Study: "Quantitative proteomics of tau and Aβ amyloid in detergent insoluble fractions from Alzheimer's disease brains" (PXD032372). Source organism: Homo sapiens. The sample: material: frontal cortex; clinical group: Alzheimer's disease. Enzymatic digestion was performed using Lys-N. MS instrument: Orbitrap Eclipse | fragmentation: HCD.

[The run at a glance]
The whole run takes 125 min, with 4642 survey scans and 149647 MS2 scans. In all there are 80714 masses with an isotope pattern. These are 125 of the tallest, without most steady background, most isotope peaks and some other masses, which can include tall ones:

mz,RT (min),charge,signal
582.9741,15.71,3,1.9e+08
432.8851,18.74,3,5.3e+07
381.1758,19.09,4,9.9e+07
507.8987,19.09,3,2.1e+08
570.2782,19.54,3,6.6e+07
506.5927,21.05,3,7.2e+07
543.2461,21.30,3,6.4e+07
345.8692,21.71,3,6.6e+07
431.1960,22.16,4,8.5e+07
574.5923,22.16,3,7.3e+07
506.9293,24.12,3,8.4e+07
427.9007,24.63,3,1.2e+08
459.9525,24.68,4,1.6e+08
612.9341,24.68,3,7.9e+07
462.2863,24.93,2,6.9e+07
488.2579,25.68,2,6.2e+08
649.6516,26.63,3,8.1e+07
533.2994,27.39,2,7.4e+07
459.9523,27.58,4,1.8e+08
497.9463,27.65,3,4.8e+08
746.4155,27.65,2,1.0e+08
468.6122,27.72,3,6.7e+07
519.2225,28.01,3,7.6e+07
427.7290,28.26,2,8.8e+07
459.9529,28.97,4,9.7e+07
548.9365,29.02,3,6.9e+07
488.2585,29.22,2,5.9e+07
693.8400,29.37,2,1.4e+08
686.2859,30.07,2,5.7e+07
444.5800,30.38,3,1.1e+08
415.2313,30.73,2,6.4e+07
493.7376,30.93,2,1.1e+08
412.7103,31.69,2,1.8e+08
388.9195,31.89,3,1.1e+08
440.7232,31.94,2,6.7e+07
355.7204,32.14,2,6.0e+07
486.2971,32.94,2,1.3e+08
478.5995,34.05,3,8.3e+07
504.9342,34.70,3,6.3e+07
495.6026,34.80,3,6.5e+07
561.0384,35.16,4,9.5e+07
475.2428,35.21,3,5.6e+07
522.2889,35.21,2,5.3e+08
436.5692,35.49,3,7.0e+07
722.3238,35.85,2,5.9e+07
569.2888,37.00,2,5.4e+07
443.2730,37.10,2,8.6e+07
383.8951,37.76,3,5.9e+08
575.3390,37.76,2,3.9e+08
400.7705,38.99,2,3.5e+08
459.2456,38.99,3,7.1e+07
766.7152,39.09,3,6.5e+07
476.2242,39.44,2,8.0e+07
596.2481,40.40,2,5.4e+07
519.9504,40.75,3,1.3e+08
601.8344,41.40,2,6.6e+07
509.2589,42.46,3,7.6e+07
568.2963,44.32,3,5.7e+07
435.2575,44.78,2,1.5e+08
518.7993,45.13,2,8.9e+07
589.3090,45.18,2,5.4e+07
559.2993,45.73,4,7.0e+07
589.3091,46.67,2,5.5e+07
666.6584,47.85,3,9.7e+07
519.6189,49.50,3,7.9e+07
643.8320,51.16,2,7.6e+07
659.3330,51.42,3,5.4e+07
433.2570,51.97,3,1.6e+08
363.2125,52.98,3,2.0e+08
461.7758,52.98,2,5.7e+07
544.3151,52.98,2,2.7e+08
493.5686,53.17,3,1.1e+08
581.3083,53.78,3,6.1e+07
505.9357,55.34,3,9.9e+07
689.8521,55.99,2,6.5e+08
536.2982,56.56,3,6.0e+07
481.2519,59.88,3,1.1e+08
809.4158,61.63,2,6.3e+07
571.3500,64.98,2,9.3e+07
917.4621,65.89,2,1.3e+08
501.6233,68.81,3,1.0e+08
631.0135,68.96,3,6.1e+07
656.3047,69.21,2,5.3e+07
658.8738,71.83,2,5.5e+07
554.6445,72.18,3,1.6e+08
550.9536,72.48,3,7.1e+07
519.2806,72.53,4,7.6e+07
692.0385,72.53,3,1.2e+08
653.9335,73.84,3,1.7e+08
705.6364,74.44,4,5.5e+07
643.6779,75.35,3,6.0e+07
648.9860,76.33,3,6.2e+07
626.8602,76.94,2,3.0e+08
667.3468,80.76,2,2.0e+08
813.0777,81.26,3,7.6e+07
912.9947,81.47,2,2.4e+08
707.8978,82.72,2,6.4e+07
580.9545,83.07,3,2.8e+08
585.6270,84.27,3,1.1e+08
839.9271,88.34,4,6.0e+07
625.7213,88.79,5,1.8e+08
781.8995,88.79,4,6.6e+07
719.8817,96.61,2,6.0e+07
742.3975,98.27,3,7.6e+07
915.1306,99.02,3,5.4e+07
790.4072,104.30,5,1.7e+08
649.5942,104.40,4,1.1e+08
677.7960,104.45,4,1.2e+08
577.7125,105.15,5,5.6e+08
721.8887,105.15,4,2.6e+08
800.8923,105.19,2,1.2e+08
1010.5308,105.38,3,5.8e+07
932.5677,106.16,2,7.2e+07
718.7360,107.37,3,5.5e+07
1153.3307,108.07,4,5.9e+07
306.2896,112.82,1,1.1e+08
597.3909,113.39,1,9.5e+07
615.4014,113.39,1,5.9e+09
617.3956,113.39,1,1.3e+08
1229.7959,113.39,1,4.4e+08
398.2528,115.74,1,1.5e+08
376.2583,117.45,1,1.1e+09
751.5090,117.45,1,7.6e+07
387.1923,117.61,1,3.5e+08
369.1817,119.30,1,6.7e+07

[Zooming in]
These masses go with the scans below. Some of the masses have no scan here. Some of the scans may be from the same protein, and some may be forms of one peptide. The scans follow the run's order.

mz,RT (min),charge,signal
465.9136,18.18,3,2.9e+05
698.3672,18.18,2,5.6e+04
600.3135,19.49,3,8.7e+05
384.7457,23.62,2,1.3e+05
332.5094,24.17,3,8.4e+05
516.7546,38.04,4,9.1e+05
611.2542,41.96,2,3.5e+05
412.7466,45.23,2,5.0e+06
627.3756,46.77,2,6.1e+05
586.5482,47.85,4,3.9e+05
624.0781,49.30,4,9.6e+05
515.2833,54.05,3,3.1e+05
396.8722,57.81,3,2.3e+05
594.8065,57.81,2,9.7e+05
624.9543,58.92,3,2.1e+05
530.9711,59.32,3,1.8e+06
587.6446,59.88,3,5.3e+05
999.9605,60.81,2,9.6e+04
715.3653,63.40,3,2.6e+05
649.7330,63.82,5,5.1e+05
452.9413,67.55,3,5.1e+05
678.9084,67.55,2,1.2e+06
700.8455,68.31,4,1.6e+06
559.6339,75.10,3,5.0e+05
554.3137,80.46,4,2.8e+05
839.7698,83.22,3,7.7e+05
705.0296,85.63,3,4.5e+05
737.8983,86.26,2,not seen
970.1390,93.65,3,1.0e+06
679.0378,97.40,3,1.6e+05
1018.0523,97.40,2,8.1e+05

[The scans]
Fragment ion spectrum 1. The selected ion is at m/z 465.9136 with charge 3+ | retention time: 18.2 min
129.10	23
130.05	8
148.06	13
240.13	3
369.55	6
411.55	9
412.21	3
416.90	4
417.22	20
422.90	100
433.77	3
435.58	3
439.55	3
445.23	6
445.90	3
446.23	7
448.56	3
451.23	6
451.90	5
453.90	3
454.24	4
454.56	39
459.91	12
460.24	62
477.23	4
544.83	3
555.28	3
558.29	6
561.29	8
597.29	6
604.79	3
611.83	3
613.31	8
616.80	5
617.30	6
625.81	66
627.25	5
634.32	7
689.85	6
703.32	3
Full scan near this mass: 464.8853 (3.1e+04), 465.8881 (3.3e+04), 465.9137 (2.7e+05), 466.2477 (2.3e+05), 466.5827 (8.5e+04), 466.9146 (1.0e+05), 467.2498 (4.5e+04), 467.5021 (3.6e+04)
Fragment assignments:
148.06  y1
627.25  y4
477.23  y7^2
555.28  y8^2
634.32  y10^2
544.83  b9^2
130.05  y1-H2O
597.29  y9-NH3^2
625.81  y10-NH3^2
459.91  parent-H2O^3
460.24  parent-NH3^3
Potential peptides:
#1 KGTRLGRYRC[Carbamidomethyl]E, probability 0.99

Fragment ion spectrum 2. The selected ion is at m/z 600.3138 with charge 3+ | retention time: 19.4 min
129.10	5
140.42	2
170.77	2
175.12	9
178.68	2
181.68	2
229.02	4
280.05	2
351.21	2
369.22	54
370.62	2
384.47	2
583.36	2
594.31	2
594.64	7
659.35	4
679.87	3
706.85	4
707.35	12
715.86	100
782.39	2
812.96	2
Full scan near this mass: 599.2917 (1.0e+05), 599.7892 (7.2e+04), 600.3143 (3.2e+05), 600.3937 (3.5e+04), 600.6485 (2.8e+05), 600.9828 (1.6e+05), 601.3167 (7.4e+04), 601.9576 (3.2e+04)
Fragment assignments:
175.12  y1
369.22  y3
659.35  b6
715.86  b12^2
351.21  y3-H2O
706.85  b12-H2O^2
707.35  b12-NH3^2
594.31  parent-H2O^3
594.64  parent-NH3^3
Potential peptides:
#1 KSSRAEVRTHYDPPR, probability 0.60

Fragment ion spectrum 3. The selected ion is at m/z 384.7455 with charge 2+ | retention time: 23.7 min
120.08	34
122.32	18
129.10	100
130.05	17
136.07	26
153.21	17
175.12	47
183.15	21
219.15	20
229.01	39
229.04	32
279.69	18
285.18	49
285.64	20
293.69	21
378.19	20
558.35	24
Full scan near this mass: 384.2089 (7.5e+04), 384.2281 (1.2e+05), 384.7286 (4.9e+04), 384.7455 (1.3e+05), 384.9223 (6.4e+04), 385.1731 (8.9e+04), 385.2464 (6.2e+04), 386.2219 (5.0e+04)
Fragment assignments:
175.12  y1
558.35  y5
183.15  a2
Potential peptides:
#1 PLGLGRR, probability 0.40

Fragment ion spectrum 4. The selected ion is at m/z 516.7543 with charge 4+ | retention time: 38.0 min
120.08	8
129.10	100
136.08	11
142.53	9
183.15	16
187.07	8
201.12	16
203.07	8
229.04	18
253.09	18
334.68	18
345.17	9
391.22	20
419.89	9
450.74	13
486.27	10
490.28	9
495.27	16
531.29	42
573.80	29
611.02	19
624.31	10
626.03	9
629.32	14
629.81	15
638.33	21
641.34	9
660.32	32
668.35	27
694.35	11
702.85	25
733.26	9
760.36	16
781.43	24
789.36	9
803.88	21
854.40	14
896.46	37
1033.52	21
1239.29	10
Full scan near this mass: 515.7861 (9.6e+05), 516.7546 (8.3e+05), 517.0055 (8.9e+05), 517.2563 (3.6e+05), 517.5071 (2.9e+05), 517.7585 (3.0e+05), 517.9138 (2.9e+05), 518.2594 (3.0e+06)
Fragment assignments:
531.29  y4
668.35  y5
334.68  y5^2
781.43  y6
391.22  y6^2
896.46  y7
1033.52  y8
345.17  y8^3
573.80  y9^2
638.33  y10^2
702.85  y11^2
760.36  y12^2
803.88  y13^2
854.40  y14^2
660.32  b6
789.36  b7
629.32  y10-H2O^2
629.81  y10-NH3^2
203.07  int(SD)
253.09  int(HD)
Potential peptides:
#1 KVETSDEEIHDLHQRID, probability 0.99

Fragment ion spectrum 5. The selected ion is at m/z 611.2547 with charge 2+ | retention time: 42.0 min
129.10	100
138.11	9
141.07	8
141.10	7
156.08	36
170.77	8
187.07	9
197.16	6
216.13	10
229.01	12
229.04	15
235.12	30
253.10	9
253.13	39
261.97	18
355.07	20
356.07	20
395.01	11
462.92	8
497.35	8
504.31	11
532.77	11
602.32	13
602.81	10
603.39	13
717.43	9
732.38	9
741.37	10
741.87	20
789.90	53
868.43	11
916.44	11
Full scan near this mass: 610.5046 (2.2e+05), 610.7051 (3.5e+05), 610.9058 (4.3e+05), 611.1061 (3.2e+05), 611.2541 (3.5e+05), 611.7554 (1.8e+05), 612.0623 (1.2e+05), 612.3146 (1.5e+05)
Fragment assignments: none
Potential peptides: no confident match

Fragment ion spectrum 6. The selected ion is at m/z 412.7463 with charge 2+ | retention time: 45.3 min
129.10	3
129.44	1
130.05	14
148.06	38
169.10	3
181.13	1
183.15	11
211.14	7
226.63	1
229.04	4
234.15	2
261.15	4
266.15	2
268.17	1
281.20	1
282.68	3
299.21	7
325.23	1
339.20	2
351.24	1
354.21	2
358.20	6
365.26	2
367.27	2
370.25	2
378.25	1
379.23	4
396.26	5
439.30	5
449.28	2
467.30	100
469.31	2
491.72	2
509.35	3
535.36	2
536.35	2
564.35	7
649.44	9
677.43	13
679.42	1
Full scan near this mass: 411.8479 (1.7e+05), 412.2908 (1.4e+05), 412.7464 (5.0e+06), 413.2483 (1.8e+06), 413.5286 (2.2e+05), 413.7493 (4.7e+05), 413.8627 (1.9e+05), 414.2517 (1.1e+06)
Fragment assignments:
148.06  y1
261.15  y2
358.20  y3
299.21  b3
396.26  b4
467.30  b5
234.15  b5^2
564.35  b6
282.68  b6^2
677.43  b7
130.05  y1-H2O
169.10  b2-NH3
281.20  b3-H2O
378.25  b4-H2O
379.23  b4-NH3
449.28  b5-H2O
439.30  a5
536.35  a6
649.44  a7
183.15  int(LP-CO)
211.14  int(LP)
268.17  int(GLP)
Potential peptides:
#1 KGLPAPIE, probability 0.99

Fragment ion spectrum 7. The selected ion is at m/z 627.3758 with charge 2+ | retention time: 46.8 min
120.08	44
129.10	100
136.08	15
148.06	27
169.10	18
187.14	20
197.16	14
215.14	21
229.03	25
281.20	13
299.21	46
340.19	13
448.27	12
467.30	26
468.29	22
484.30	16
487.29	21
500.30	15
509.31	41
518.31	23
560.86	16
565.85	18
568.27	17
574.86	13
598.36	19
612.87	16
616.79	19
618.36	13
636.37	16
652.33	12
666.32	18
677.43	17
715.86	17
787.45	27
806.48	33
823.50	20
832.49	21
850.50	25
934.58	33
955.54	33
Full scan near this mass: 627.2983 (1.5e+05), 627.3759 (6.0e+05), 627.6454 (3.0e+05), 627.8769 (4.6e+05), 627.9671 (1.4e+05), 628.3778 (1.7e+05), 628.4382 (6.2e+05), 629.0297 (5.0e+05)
Against scan 6, this peptide measures about 429.26 Da heavier. The peaks in common include scan 6's b3, b5 and b7. Moved by the same mass: scan 6's y3 to 787.45 (y7 here).
Fragment assignments:
448.27  y4
787.45  y7
955.54  y9
299.21  b3
467.30  b5
677.43  b7
806.48  b8
934.58  b9
518.31  b10^2
574.86  b11^2
169.10  b2-NH3
281.20  b3-H2O
509.31  b10-H2O^2
565.85  b11-H2O^2
340.19  int(PIE)
636.37  int(PAPIEK)
Potential peptides:
#1 KGLPAPIEKTIS, probability 0.99

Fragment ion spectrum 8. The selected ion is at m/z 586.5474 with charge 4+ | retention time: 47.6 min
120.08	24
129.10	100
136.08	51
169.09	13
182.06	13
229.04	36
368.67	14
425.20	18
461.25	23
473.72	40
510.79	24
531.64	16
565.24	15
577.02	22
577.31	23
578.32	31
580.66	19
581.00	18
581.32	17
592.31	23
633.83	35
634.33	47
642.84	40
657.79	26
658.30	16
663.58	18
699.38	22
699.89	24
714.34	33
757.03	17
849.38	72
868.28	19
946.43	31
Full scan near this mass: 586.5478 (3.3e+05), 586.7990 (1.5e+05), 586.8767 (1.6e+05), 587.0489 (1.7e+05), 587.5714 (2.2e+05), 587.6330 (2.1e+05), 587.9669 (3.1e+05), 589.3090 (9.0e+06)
Fragment assignments:
849.38  y7
425.20  y7^2
946.43  y8
473.72  y8^2
461.25  b8^2
510.79  b9^2
592.31  b10^2
642.84  b11^2
699.38  b12^2
633.83  b11-H2O^2
634.33  b11-NH3^2
136.08  imm(Y)
Potential peptides:
#1 KGQPREPQVYTLPPSREEMT, probability 0.90

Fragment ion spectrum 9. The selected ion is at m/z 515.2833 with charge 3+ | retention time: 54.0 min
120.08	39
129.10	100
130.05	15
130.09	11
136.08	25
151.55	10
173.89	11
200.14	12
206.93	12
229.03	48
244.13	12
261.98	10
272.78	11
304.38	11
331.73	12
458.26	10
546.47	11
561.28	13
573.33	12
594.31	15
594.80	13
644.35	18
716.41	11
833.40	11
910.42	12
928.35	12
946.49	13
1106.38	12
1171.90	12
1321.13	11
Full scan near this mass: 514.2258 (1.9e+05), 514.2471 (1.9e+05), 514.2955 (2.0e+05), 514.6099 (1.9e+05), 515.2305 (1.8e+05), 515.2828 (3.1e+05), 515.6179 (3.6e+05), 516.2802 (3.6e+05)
Fragment assignments:
833.40  y6
946.49  y7
594.80  y9^2
644.35  y10^2
120.08  b2-H2O^2
136.08  imm(Y)
Potential peptides:
#1 KQVEILNRYPHF, probability 0.90

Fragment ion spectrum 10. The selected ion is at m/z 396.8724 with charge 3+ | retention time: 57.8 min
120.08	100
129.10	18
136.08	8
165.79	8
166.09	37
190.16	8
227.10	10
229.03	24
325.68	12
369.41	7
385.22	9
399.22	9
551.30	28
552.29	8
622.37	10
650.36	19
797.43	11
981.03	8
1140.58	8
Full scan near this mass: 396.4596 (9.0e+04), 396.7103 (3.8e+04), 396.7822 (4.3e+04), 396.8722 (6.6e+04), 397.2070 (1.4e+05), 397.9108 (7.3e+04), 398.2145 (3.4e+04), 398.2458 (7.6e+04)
Fragment assignments:
166.09  y1
551.30  b5
650.36  b6
325.68  b6^2
797.43  b7
399.22  b7^2
622.37  a6
227.10  int(PE)
120.08  imm(F)
Potential peptides:
#1 KVEGHVFPEF, probability 0.90

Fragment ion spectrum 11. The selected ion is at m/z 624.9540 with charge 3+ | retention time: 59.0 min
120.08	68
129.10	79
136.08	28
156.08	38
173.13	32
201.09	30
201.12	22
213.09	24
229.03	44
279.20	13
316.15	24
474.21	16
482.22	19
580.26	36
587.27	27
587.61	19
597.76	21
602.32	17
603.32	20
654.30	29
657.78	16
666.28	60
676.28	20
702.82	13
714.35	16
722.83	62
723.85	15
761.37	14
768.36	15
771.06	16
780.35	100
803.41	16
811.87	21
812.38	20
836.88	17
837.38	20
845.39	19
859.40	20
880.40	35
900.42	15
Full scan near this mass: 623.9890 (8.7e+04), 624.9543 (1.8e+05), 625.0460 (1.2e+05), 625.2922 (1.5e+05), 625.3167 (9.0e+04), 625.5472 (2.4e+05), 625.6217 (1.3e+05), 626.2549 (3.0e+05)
Fragment assignments:
156.08  y1
666.28  y10^2
722.83  y11^2
780.35  y12^2
836.88  y13^2
880.40  y14^2
201.09  b2
859.40  b14^2
657.78  y10-NH3^2
316.15  int(SLD)
136.08  imm(Y)
837.38  y13^2 isotope
Potential peptides:
#1 [Acetyl]-ASLDLPYRC[Carbamidomethyl]PRC[Carbamidomethyl]GEH, probability 0.90

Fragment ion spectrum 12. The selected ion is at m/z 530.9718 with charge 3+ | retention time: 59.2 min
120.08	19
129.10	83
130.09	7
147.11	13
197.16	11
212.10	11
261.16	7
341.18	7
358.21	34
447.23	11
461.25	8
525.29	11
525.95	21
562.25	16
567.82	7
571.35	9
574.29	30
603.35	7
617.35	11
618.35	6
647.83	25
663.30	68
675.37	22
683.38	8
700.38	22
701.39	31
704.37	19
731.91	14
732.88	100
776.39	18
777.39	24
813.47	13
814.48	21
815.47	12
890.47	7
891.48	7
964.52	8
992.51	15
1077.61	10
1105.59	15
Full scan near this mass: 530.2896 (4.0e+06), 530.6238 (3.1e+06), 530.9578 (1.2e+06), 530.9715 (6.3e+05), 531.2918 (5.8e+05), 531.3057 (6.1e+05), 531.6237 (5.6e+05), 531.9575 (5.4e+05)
Fragment assignments:
147.11  y1
261.16  y2
358.21  y3
675.37  y11^2
731.91  y12^2
567.82  b9^2
129.10  y1-H2O
130.09  y1-NH3
341.18  y3-NH3
704.37  y6-NH3
525.29  parent-NH3^3
120.08  imm(F)
Potential peptides:
#1 KLDFLRPYTVPNK, probability 0.99

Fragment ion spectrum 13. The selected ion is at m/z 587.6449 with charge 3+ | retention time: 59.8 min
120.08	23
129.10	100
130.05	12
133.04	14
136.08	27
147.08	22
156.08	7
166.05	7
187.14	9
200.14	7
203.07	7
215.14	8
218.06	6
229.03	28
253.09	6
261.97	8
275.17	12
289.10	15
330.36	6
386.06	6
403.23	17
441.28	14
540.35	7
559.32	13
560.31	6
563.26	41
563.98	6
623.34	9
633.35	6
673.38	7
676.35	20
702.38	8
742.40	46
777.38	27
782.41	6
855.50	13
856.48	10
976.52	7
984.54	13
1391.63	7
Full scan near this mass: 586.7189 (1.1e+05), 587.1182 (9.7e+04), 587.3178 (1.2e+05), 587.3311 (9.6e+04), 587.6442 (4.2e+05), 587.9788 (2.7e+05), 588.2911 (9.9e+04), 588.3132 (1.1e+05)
Fragment assignments:
147.08  y1
275.17  y2
403.23  y4
563.26  y5
676.35  y6
777.38  y7
441.28  b4
540.35  b5
742.40  b7
855.50  b8
984.54  b9
130.05  y1-NH3
120.08  b2-H2O^2
187.14  int(TI-CO)
200.14  int(AK)
203.07  int(SD)
215.14  int(TI)
218.06  int(C[Carbamidomethyl]G)
289.10  int(C[Carbamidomethyl]GA)
133.04  imm(C(cam))
Potential peptides:
#1 KQALVSDLETIC[Carbamidomethyl]GAKQ, probability 0.99

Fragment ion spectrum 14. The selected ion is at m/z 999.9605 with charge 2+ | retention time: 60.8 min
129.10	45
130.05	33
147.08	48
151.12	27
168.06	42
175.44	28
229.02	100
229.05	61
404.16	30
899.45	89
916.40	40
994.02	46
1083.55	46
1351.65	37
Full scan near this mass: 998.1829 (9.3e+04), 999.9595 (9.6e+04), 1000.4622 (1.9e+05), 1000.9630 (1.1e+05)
Fragment assignments:
147.08  y1
916.40  y8
899.45  b9
1083.55  b11
130.05  y1-NH3
Potential peptides:
#1 KELGGLEGDPSPEEDEGIQ, probability 0.60

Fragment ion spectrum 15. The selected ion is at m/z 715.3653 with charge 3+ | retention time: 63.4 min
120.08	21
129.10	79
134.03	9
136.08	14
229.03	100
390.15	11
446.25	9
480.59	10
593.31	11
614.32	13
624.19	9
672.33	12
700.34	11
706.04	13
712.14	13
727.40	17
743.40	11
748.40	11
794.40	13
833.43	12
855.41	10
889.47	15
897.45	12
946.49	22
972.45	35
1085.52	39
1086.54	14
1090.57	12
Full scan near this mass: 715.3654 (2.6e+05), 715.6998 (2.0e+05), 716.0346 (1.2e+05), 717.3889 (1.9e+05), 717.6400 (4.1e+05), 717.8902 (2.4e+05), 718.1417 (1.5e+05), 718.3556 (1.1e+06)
Fragment assignments:
889.47  y8
946.49  y9
972.45  b11
1085.52  b12
897.45  b19-H2O^2
Potential peptides:
#1 KGSGVGEQDGGLIGAEEKVINS, probability 0.60

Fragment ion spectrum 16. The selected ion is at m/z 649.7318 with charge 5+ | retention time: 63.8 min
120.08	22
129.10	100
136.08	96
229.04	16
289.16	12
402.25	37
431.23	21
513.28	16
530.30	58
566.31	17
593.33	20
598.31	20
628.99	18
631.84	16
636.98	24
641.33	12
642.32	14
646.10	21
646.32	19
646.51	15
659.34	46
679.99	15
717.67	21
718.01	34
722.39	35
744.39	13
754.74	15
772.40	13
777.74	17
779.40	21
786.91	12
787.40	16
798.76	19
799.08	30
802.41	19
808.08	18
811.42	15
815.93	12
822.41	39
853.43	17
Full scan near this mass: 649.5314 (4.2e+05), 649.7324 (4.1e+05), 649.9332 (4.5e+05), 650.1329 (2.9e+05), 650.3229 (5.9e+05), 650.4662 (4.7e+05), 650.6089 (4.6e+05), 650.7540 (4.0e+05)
Fragment assignments:
289.16  y2
402.25  y3
530.30  y4
659.34  y5
822.41  y6
593.33  b5
722.39  b18^3
754.74  b19^3
808.08  b20^3
513.28  y4-NH3
641.33  y5-H2O
642.32  y5-NH3
120.08  imm(F)
136.08  imm(Y)
Potential peptides:
#1 KYSTIPKFGIEKEVRVC[Carbamidomethyl]EPC[Carbamidomethyl]YEQLNR via the M+1 peak, probability 0.90

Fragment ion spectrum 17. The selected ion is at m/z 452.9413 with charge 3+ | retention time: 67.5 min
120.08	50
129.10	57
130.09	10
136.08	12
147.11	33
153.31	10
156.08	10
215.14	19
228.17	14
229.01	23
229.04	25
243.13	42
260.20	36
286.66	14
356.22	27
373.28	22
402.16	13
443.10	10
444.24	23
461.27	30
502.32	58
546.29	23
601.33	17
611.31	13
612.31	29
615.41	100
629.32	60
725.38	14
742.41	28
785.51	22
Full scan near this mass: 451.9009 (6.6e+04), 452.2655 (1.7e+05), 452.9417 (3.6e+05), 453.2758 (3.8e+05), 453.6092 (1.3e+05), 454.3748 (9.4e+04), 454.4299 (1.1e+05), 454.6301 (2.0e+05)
Fragment assignments:
147.11  y1
260.20  y2
373.28  y3
502.32  y4
615.41  y5
785.51  y7
228.17  b2
444.24  b4
286.66  b5^2
629.32  b6
742.41  b7
129.10  y1-H2O
130.09  y1-NH3
611.31  b6-H2O
725.38  b7-NH3
601.33  a6
215.14  int(IE-CO)
243.13  int(IE)
356.22  int(LIE)
402.16  int(SEQG)
Potential peptides:
#1 KVSEQGLIEILK, probability 0.99

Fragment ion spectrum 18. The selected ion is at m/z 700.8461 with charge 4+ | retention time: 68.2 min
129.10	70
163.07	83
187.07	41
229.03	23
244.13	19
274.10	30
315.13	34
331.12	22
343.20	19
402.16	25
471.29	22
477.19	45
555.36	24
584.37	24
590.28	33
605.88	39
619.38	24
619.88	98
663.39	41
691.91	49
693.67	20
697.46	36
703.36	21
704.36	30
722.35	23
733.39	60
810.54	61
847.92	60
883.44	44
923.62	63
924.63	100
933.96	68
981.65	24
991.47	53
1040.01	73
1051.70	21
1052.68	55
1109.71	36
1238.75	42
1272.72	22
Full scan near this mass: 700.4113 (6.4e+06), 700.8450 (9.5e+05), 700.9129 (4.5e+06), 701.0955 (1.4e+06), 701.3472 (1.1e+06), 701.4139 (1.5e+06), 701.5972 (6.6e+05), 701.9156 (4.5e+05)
Fragment assignments:
733.39  y13^2
847.92  y15^2
883.44  y16^2
933.96  y17^2
991.47  y18^2
1040.01  y19^2
693.67  y19^3
722.35  b7
704.36  b7-H2O
402.16  int(DTAN)
Potential peptides:
#1 KHTGPNSPDTANDGFVRLRGLPFGC[Carbamidomethyl]S, probability 0.60
Probably co-isolated: KDVKLLLLGAGESG/2 at m/z 700.41, with y2 163.07, b2 244.13, b3 343.20, b4 471.29, y6 477.19, b5 584.37, y7 590.28, y8 703.36, b7 810.54, b8 923.62

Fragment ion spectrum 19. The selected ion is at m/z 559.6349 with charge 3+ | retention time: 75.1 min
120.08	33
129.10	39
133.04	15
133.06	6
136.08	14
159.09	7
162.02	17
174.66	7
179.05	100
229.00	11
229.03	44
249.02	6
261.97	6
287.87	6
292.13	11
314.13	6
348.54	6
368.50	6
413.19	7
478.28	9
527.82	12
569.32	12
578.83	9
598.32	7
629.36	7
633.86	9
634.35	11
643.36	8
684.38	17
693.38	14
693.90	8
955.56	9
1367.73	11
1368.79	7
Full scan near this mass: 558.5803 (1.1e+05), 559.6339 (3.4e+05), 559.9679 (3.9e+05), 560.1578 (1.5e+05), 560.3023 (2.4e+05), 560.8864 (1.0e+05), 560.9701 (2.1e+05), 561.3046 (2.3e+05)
Fragment assignments:
179.05  y1
292.13  y2
955.56  b8
478.28  b8^2
527.82  b9^2
693.38  b12^2
314.13  b3-NH3
633.86  b11-H2O^2
634.35  b11-NH3^2
684.38  b12-H2O^2
133.04  imm(C(cam))
Potential peptides:
#1 KSDLRLIEVTETIC[Carbamidomethyl], probability 0.90

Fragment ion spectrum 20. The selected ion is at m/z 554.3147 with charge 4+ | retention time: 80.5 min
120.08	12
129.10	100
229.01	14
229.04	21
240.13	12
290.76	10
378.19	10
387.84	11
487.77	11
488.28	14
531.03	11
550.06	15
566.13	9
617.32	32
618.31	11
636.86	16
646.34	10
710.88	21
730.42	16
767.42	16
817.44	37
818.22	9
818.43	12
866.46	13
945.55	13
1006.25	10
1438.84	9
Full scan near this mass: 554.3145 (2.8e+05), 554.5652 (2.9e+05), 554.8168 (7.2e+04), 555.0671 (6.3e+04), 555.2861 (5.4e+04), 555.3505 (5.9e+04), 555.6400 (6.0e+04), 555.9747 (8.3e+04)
Fragment assignments:
488.28  y4
617.32  y5
730.42  y6
817.44  y7
945.55  y8
636.86  y11^2
866.46  y15^2
240.13  b2-NH3
120.08  b2-H2O^2
550.06  parent-NH3^4
Potential peptides:
#1 KQIITDKDDLVKSIEELAR, probability 0.90

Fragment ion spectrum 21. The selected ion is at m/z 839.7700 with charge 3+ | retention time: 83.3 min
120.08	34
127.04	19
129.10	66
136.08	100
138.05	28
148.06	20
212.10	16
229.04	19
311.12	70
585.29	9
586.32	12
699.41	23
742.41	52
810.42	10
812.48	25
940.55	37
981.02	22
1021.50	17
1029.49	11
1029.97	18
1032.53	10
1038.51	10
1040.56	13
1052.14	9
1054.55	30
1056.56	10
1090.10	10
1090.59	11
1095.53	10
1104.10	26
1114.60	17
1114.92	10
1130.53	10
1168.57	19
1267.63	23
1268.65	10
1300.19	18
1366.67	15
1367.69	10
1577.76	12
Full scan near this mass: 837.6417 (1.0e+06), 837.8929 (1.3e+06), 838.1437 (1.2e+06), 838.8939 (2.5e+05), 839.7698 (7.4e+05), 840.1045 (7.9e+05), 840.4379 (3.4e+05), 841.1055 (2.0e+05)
Fragment assignments:
148.06  y1
311.12  y2
1366.67  y11
1577.76  y13
586.32  b5
699.41  b6
812.48  b7
940.55  b8
981.02  b17^2
1054.55  b18^2
1104.10  b19^2
120.08  b2-H2O^2
212.10  int(PN)
136.08  imm(Y)
Potential peptides:
#1 KQTEVLLQPNPNARIEEFVYE, probability 0.90

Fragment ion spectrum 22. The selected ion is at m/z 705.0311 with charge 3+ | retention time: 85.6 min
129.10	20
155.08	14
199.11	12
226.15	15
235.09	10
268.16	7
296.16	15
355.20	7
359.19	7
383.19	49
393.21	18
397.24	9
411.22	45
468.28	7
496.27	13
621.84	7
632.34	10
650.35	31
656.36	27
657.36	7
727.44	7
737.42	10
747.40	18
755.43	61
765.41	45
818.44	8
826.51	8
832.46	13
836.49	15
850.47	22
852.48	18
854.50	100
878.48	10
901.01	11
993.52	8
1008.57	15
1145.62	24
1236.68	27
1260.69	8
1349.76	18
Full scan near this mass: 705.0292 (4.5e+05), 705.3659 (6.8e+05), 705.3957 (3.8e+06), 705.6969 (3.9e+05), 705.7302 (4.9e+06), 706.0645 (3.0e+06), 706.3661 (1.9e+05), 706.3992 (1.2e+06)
Fragment assignments:
235.09  y2
818.44  b7
411.22  b4-NH3
Potential peptides:
#1 KAVENYLIQMARYGQLSE, probability 0.60

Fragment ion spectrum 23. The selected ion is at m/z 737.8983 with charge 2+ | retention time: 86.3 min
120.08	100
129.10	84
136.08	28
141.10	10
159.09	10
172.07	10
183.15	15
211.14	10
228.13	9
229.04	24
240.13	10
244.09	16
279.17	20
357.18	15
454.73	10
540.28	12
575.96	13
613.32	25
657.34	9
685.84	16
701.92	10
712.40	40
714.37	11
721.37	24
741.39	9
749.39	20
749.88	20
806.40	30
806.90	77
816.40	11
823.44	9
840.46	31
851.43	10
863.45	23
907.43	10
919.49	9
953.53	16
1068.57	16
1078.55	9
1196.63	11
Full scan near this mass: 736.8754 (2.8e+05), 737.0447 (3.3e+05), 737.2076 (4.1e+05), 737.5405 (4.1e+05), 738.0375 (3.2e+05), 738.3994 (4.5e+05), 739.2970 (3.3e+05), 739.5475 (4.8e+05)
Fragment assignments:
279.17  y2
712.40  b6
840.46  b7
953.53  b8
1068.57  b9
1196.63  b10
240.13  b2-NH3
823.44  b7-NH3
357.18  int(QEV)
120.08  imm(F)
Potential peptides:
#1 KQQEVVQIDQFL, probability 0.99

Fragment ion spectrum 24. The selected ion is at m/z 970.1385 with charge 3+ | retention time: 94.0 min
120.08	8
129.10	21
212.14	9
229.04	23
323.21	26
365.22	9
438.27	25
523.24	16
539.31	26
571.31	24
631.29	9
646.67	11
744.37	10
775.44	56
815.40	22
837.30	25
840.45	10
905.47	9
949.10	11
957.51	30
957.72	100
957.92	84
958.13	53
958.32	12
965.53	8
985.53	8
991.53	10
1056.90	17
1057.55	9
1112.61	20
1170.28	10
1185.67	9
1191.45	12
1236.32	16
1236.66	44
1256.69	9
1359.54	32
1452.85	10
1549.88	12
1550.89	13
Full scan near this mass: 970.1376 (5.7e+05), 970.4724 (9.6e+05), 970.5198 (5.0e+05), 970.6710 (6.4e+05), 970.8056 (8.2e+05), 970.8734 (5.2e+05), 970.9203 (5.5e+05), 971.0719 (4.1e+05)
Fragment assignments:
438.27  y4
1185.67  y11
1256.69  y12
1452.85  y14
1549.88  y15
775.44  y15^2
837.30  b6
1191.45  b9
1359.54  b11
323.21  y3-H2O
365.22  int(APPV)
523.24  int(PPC[Carbamidomethyl]PA)
120.08  imm(F)
1550.89  y15 isotope
Potential peptides:
#1 KC[Carbamidomethyl]C[Carbamidomethyl]VEC[Carbamidomethyl]PPC[Carbamidomethyl]PAPPVAGPSVFLFPPKP, probability 0.90

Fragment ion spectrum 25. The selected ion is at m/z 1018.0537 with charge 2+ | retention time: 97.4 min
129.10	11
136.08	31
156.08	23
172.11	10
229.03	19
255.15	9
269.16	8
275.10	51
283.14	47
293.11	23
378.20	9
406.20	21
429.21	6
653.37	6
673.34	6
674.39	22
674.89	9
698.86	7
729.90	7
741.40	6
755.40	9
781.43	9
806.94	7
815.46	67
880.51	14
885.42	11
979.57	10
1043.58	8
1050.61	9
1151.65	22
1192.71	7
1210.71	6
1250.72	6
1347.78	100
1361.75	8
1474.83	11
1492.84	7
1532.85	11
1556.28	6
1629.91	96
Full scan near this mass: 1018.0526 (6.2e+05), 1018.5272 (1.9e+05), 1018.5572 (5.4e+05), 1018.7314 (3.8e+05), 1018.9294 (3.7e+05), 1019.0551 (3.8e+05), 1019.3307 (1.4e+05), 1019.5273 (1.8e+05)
Fragment assignments:
156.08  y1
269.16  y2
653.37  y5
781.43  y6
880.51  y7
979.57  y8
1050.61  y9
1151.65  y10
1250.72  y11
1347.78  y12
674.39  y12^2
1532.85  y14
1629.91  y15
815.46  y15^2
293.11  b2
406.20  b3
729.90  y13-NH3^2
806.94  y15-NH3^2
275.10  b2-H2O
378.20  a3
283.14  int(PGQ)
136.08  imm(Y)
Potential peptides:
#1 [Acetyl]-SYIPGQPVTAVVQRVEIH, probability 0.99

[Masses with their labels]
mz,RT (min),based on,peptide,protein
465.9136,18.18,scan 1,KGTRLGRYRC[Carbamidomethyl]E,PSMB7
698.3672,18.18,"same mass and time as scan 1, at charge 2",KGTRLGRYRC[Carbamidomethyl]E,PSMB7
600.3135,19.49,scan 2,KSSRAEVRTHYDPPR (uncertain),"HNRNPH1 (or a close relative), if the peptide is right"
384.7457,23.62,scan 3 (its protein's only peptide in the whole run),PLGLGRR (only a guess),"GIPC1, if the peptide is right (rests on one peptide)"
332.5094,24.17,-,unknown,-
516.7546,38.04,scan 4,KVETSDEEIHDLHQRID,EPHX1
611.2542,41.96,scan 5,unknown,-
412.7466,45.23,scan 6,KGLPAPIE,IGHG2
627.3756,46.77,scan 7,KGLPAPIEKTIS,IGHG2
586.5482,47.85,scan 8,KGQPREPQVYTLPPSREEMT,IGHG2 (or a close relative)
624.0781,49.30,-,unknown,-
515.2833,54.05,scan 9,KQVEILNRYPHF,EPHX1
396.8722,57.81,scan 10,KVEGHVFPEF,HGS
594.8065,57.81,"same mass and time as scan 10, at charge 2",KVEGHVFPEF,HGS
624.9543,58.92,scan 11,[Acetyl]-ASLDLPYRC[Carbamidomethyl]PRC[Carbamidomethyl]GEH,FBXO41
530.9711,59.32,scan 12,KLDFLRPYTVPNK,PSMB7
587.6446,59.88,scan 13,KQALVSDLETIC[Carbamidomethyl]GAKQ,TRIM3
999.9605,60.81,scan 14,KELGGLEGDPSPEEDEGIQ (uncertain),"CNPY3, if the peptide is right"
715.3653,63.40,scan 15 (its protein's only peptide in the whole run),KGSGVGEQDGGLIGAEEKVINS (uncertain),"APLP2, if the peptide is right (rests on one peptide)"
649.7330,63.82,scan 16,KYSTIPKFGIEKEVRVC[Carbamidomethyl]EPC[Carbamidomethyl]YEQLNR via the M+1 peak,HGS
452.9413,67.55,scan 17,KVSEQGLIEILK,PDCD5
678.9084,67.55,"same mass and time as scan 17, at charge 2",KVSEQGLIEILK,PDCD5
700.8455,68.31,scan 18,KHTGPNSPDTANDGFVRLRGLPFGC[Carbamidomethyl]S (uncertain),"HNRNPH1 (or a close relative), if the peptide is right"
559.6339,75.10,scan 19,KSDLRLIEVTETIC[Carbamidomethyl],CNPY3
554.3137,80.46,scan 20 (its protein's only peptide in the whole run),KQIITDKDDLVKSIEELAR,VPS37A (rests on one peptide)
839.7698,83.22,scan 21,KQTEVLLQPNPNARIEEFVYE,SH3GLB1
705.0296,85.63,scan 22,KAVENYLIQMARYGQLSE (uncertain),"PDCD5, if the peptide is right"
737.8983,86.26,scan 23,KQQEVVQIDQFL,FBXO41
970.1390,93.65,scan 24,KC[Carbamidomethyl]C[Carbamidomethyl]VEC[Carbamidomethyl]PPC[Carbamidomethyl]PAPPVAGPSVFLFPPKP,IGHG2
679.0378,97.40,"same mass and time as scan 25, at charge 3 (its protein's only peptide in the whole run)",[Acetyl]-SYIPGQPVTAVVQRVEIH,TAX1BP3 (rests on one peptide)
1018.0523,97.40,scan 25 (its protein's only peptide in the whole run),[Acetyl]-SYIPGQPVTAVVQRVEIH,TAX1BP3 (rests on one peptide)

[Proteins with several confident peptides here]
- Scans 1 and 12: 2 peptides of Proteasome subunit beta type-7 (PSMB7, Q99436). These scans cover residues 225-248 of its 277 residues.
- Scans 4 and 9: 2 peptides of Epoxide hydrolase 1 (EPHX1, P07099). These scans cover residues 52-68 and 105-116 of its 455 residues.
- Scans 6, 7, 8 and 24: 4 peptides of Immunoglobulin heavy constant gamma 2 (IGHG2, P01859). These scans cover residues 101-126, 205-216 and 219-238 of its 395 residues. 1 of the peptides could also come from a close relative.
- Scans 10 and 16: 2 peptides of Hepatocyte growth factor-regulated tyrosine kinase substrate (HGS, O14964). These scans cover residues 136-145 and 196-221 of its 777 residues.
- Scans 11 and 23: 2 peptides of F-box only protein 41 (FBXO41, Q8TF61). These scans cover residues 2-16 and 300-311 of its 875 residues.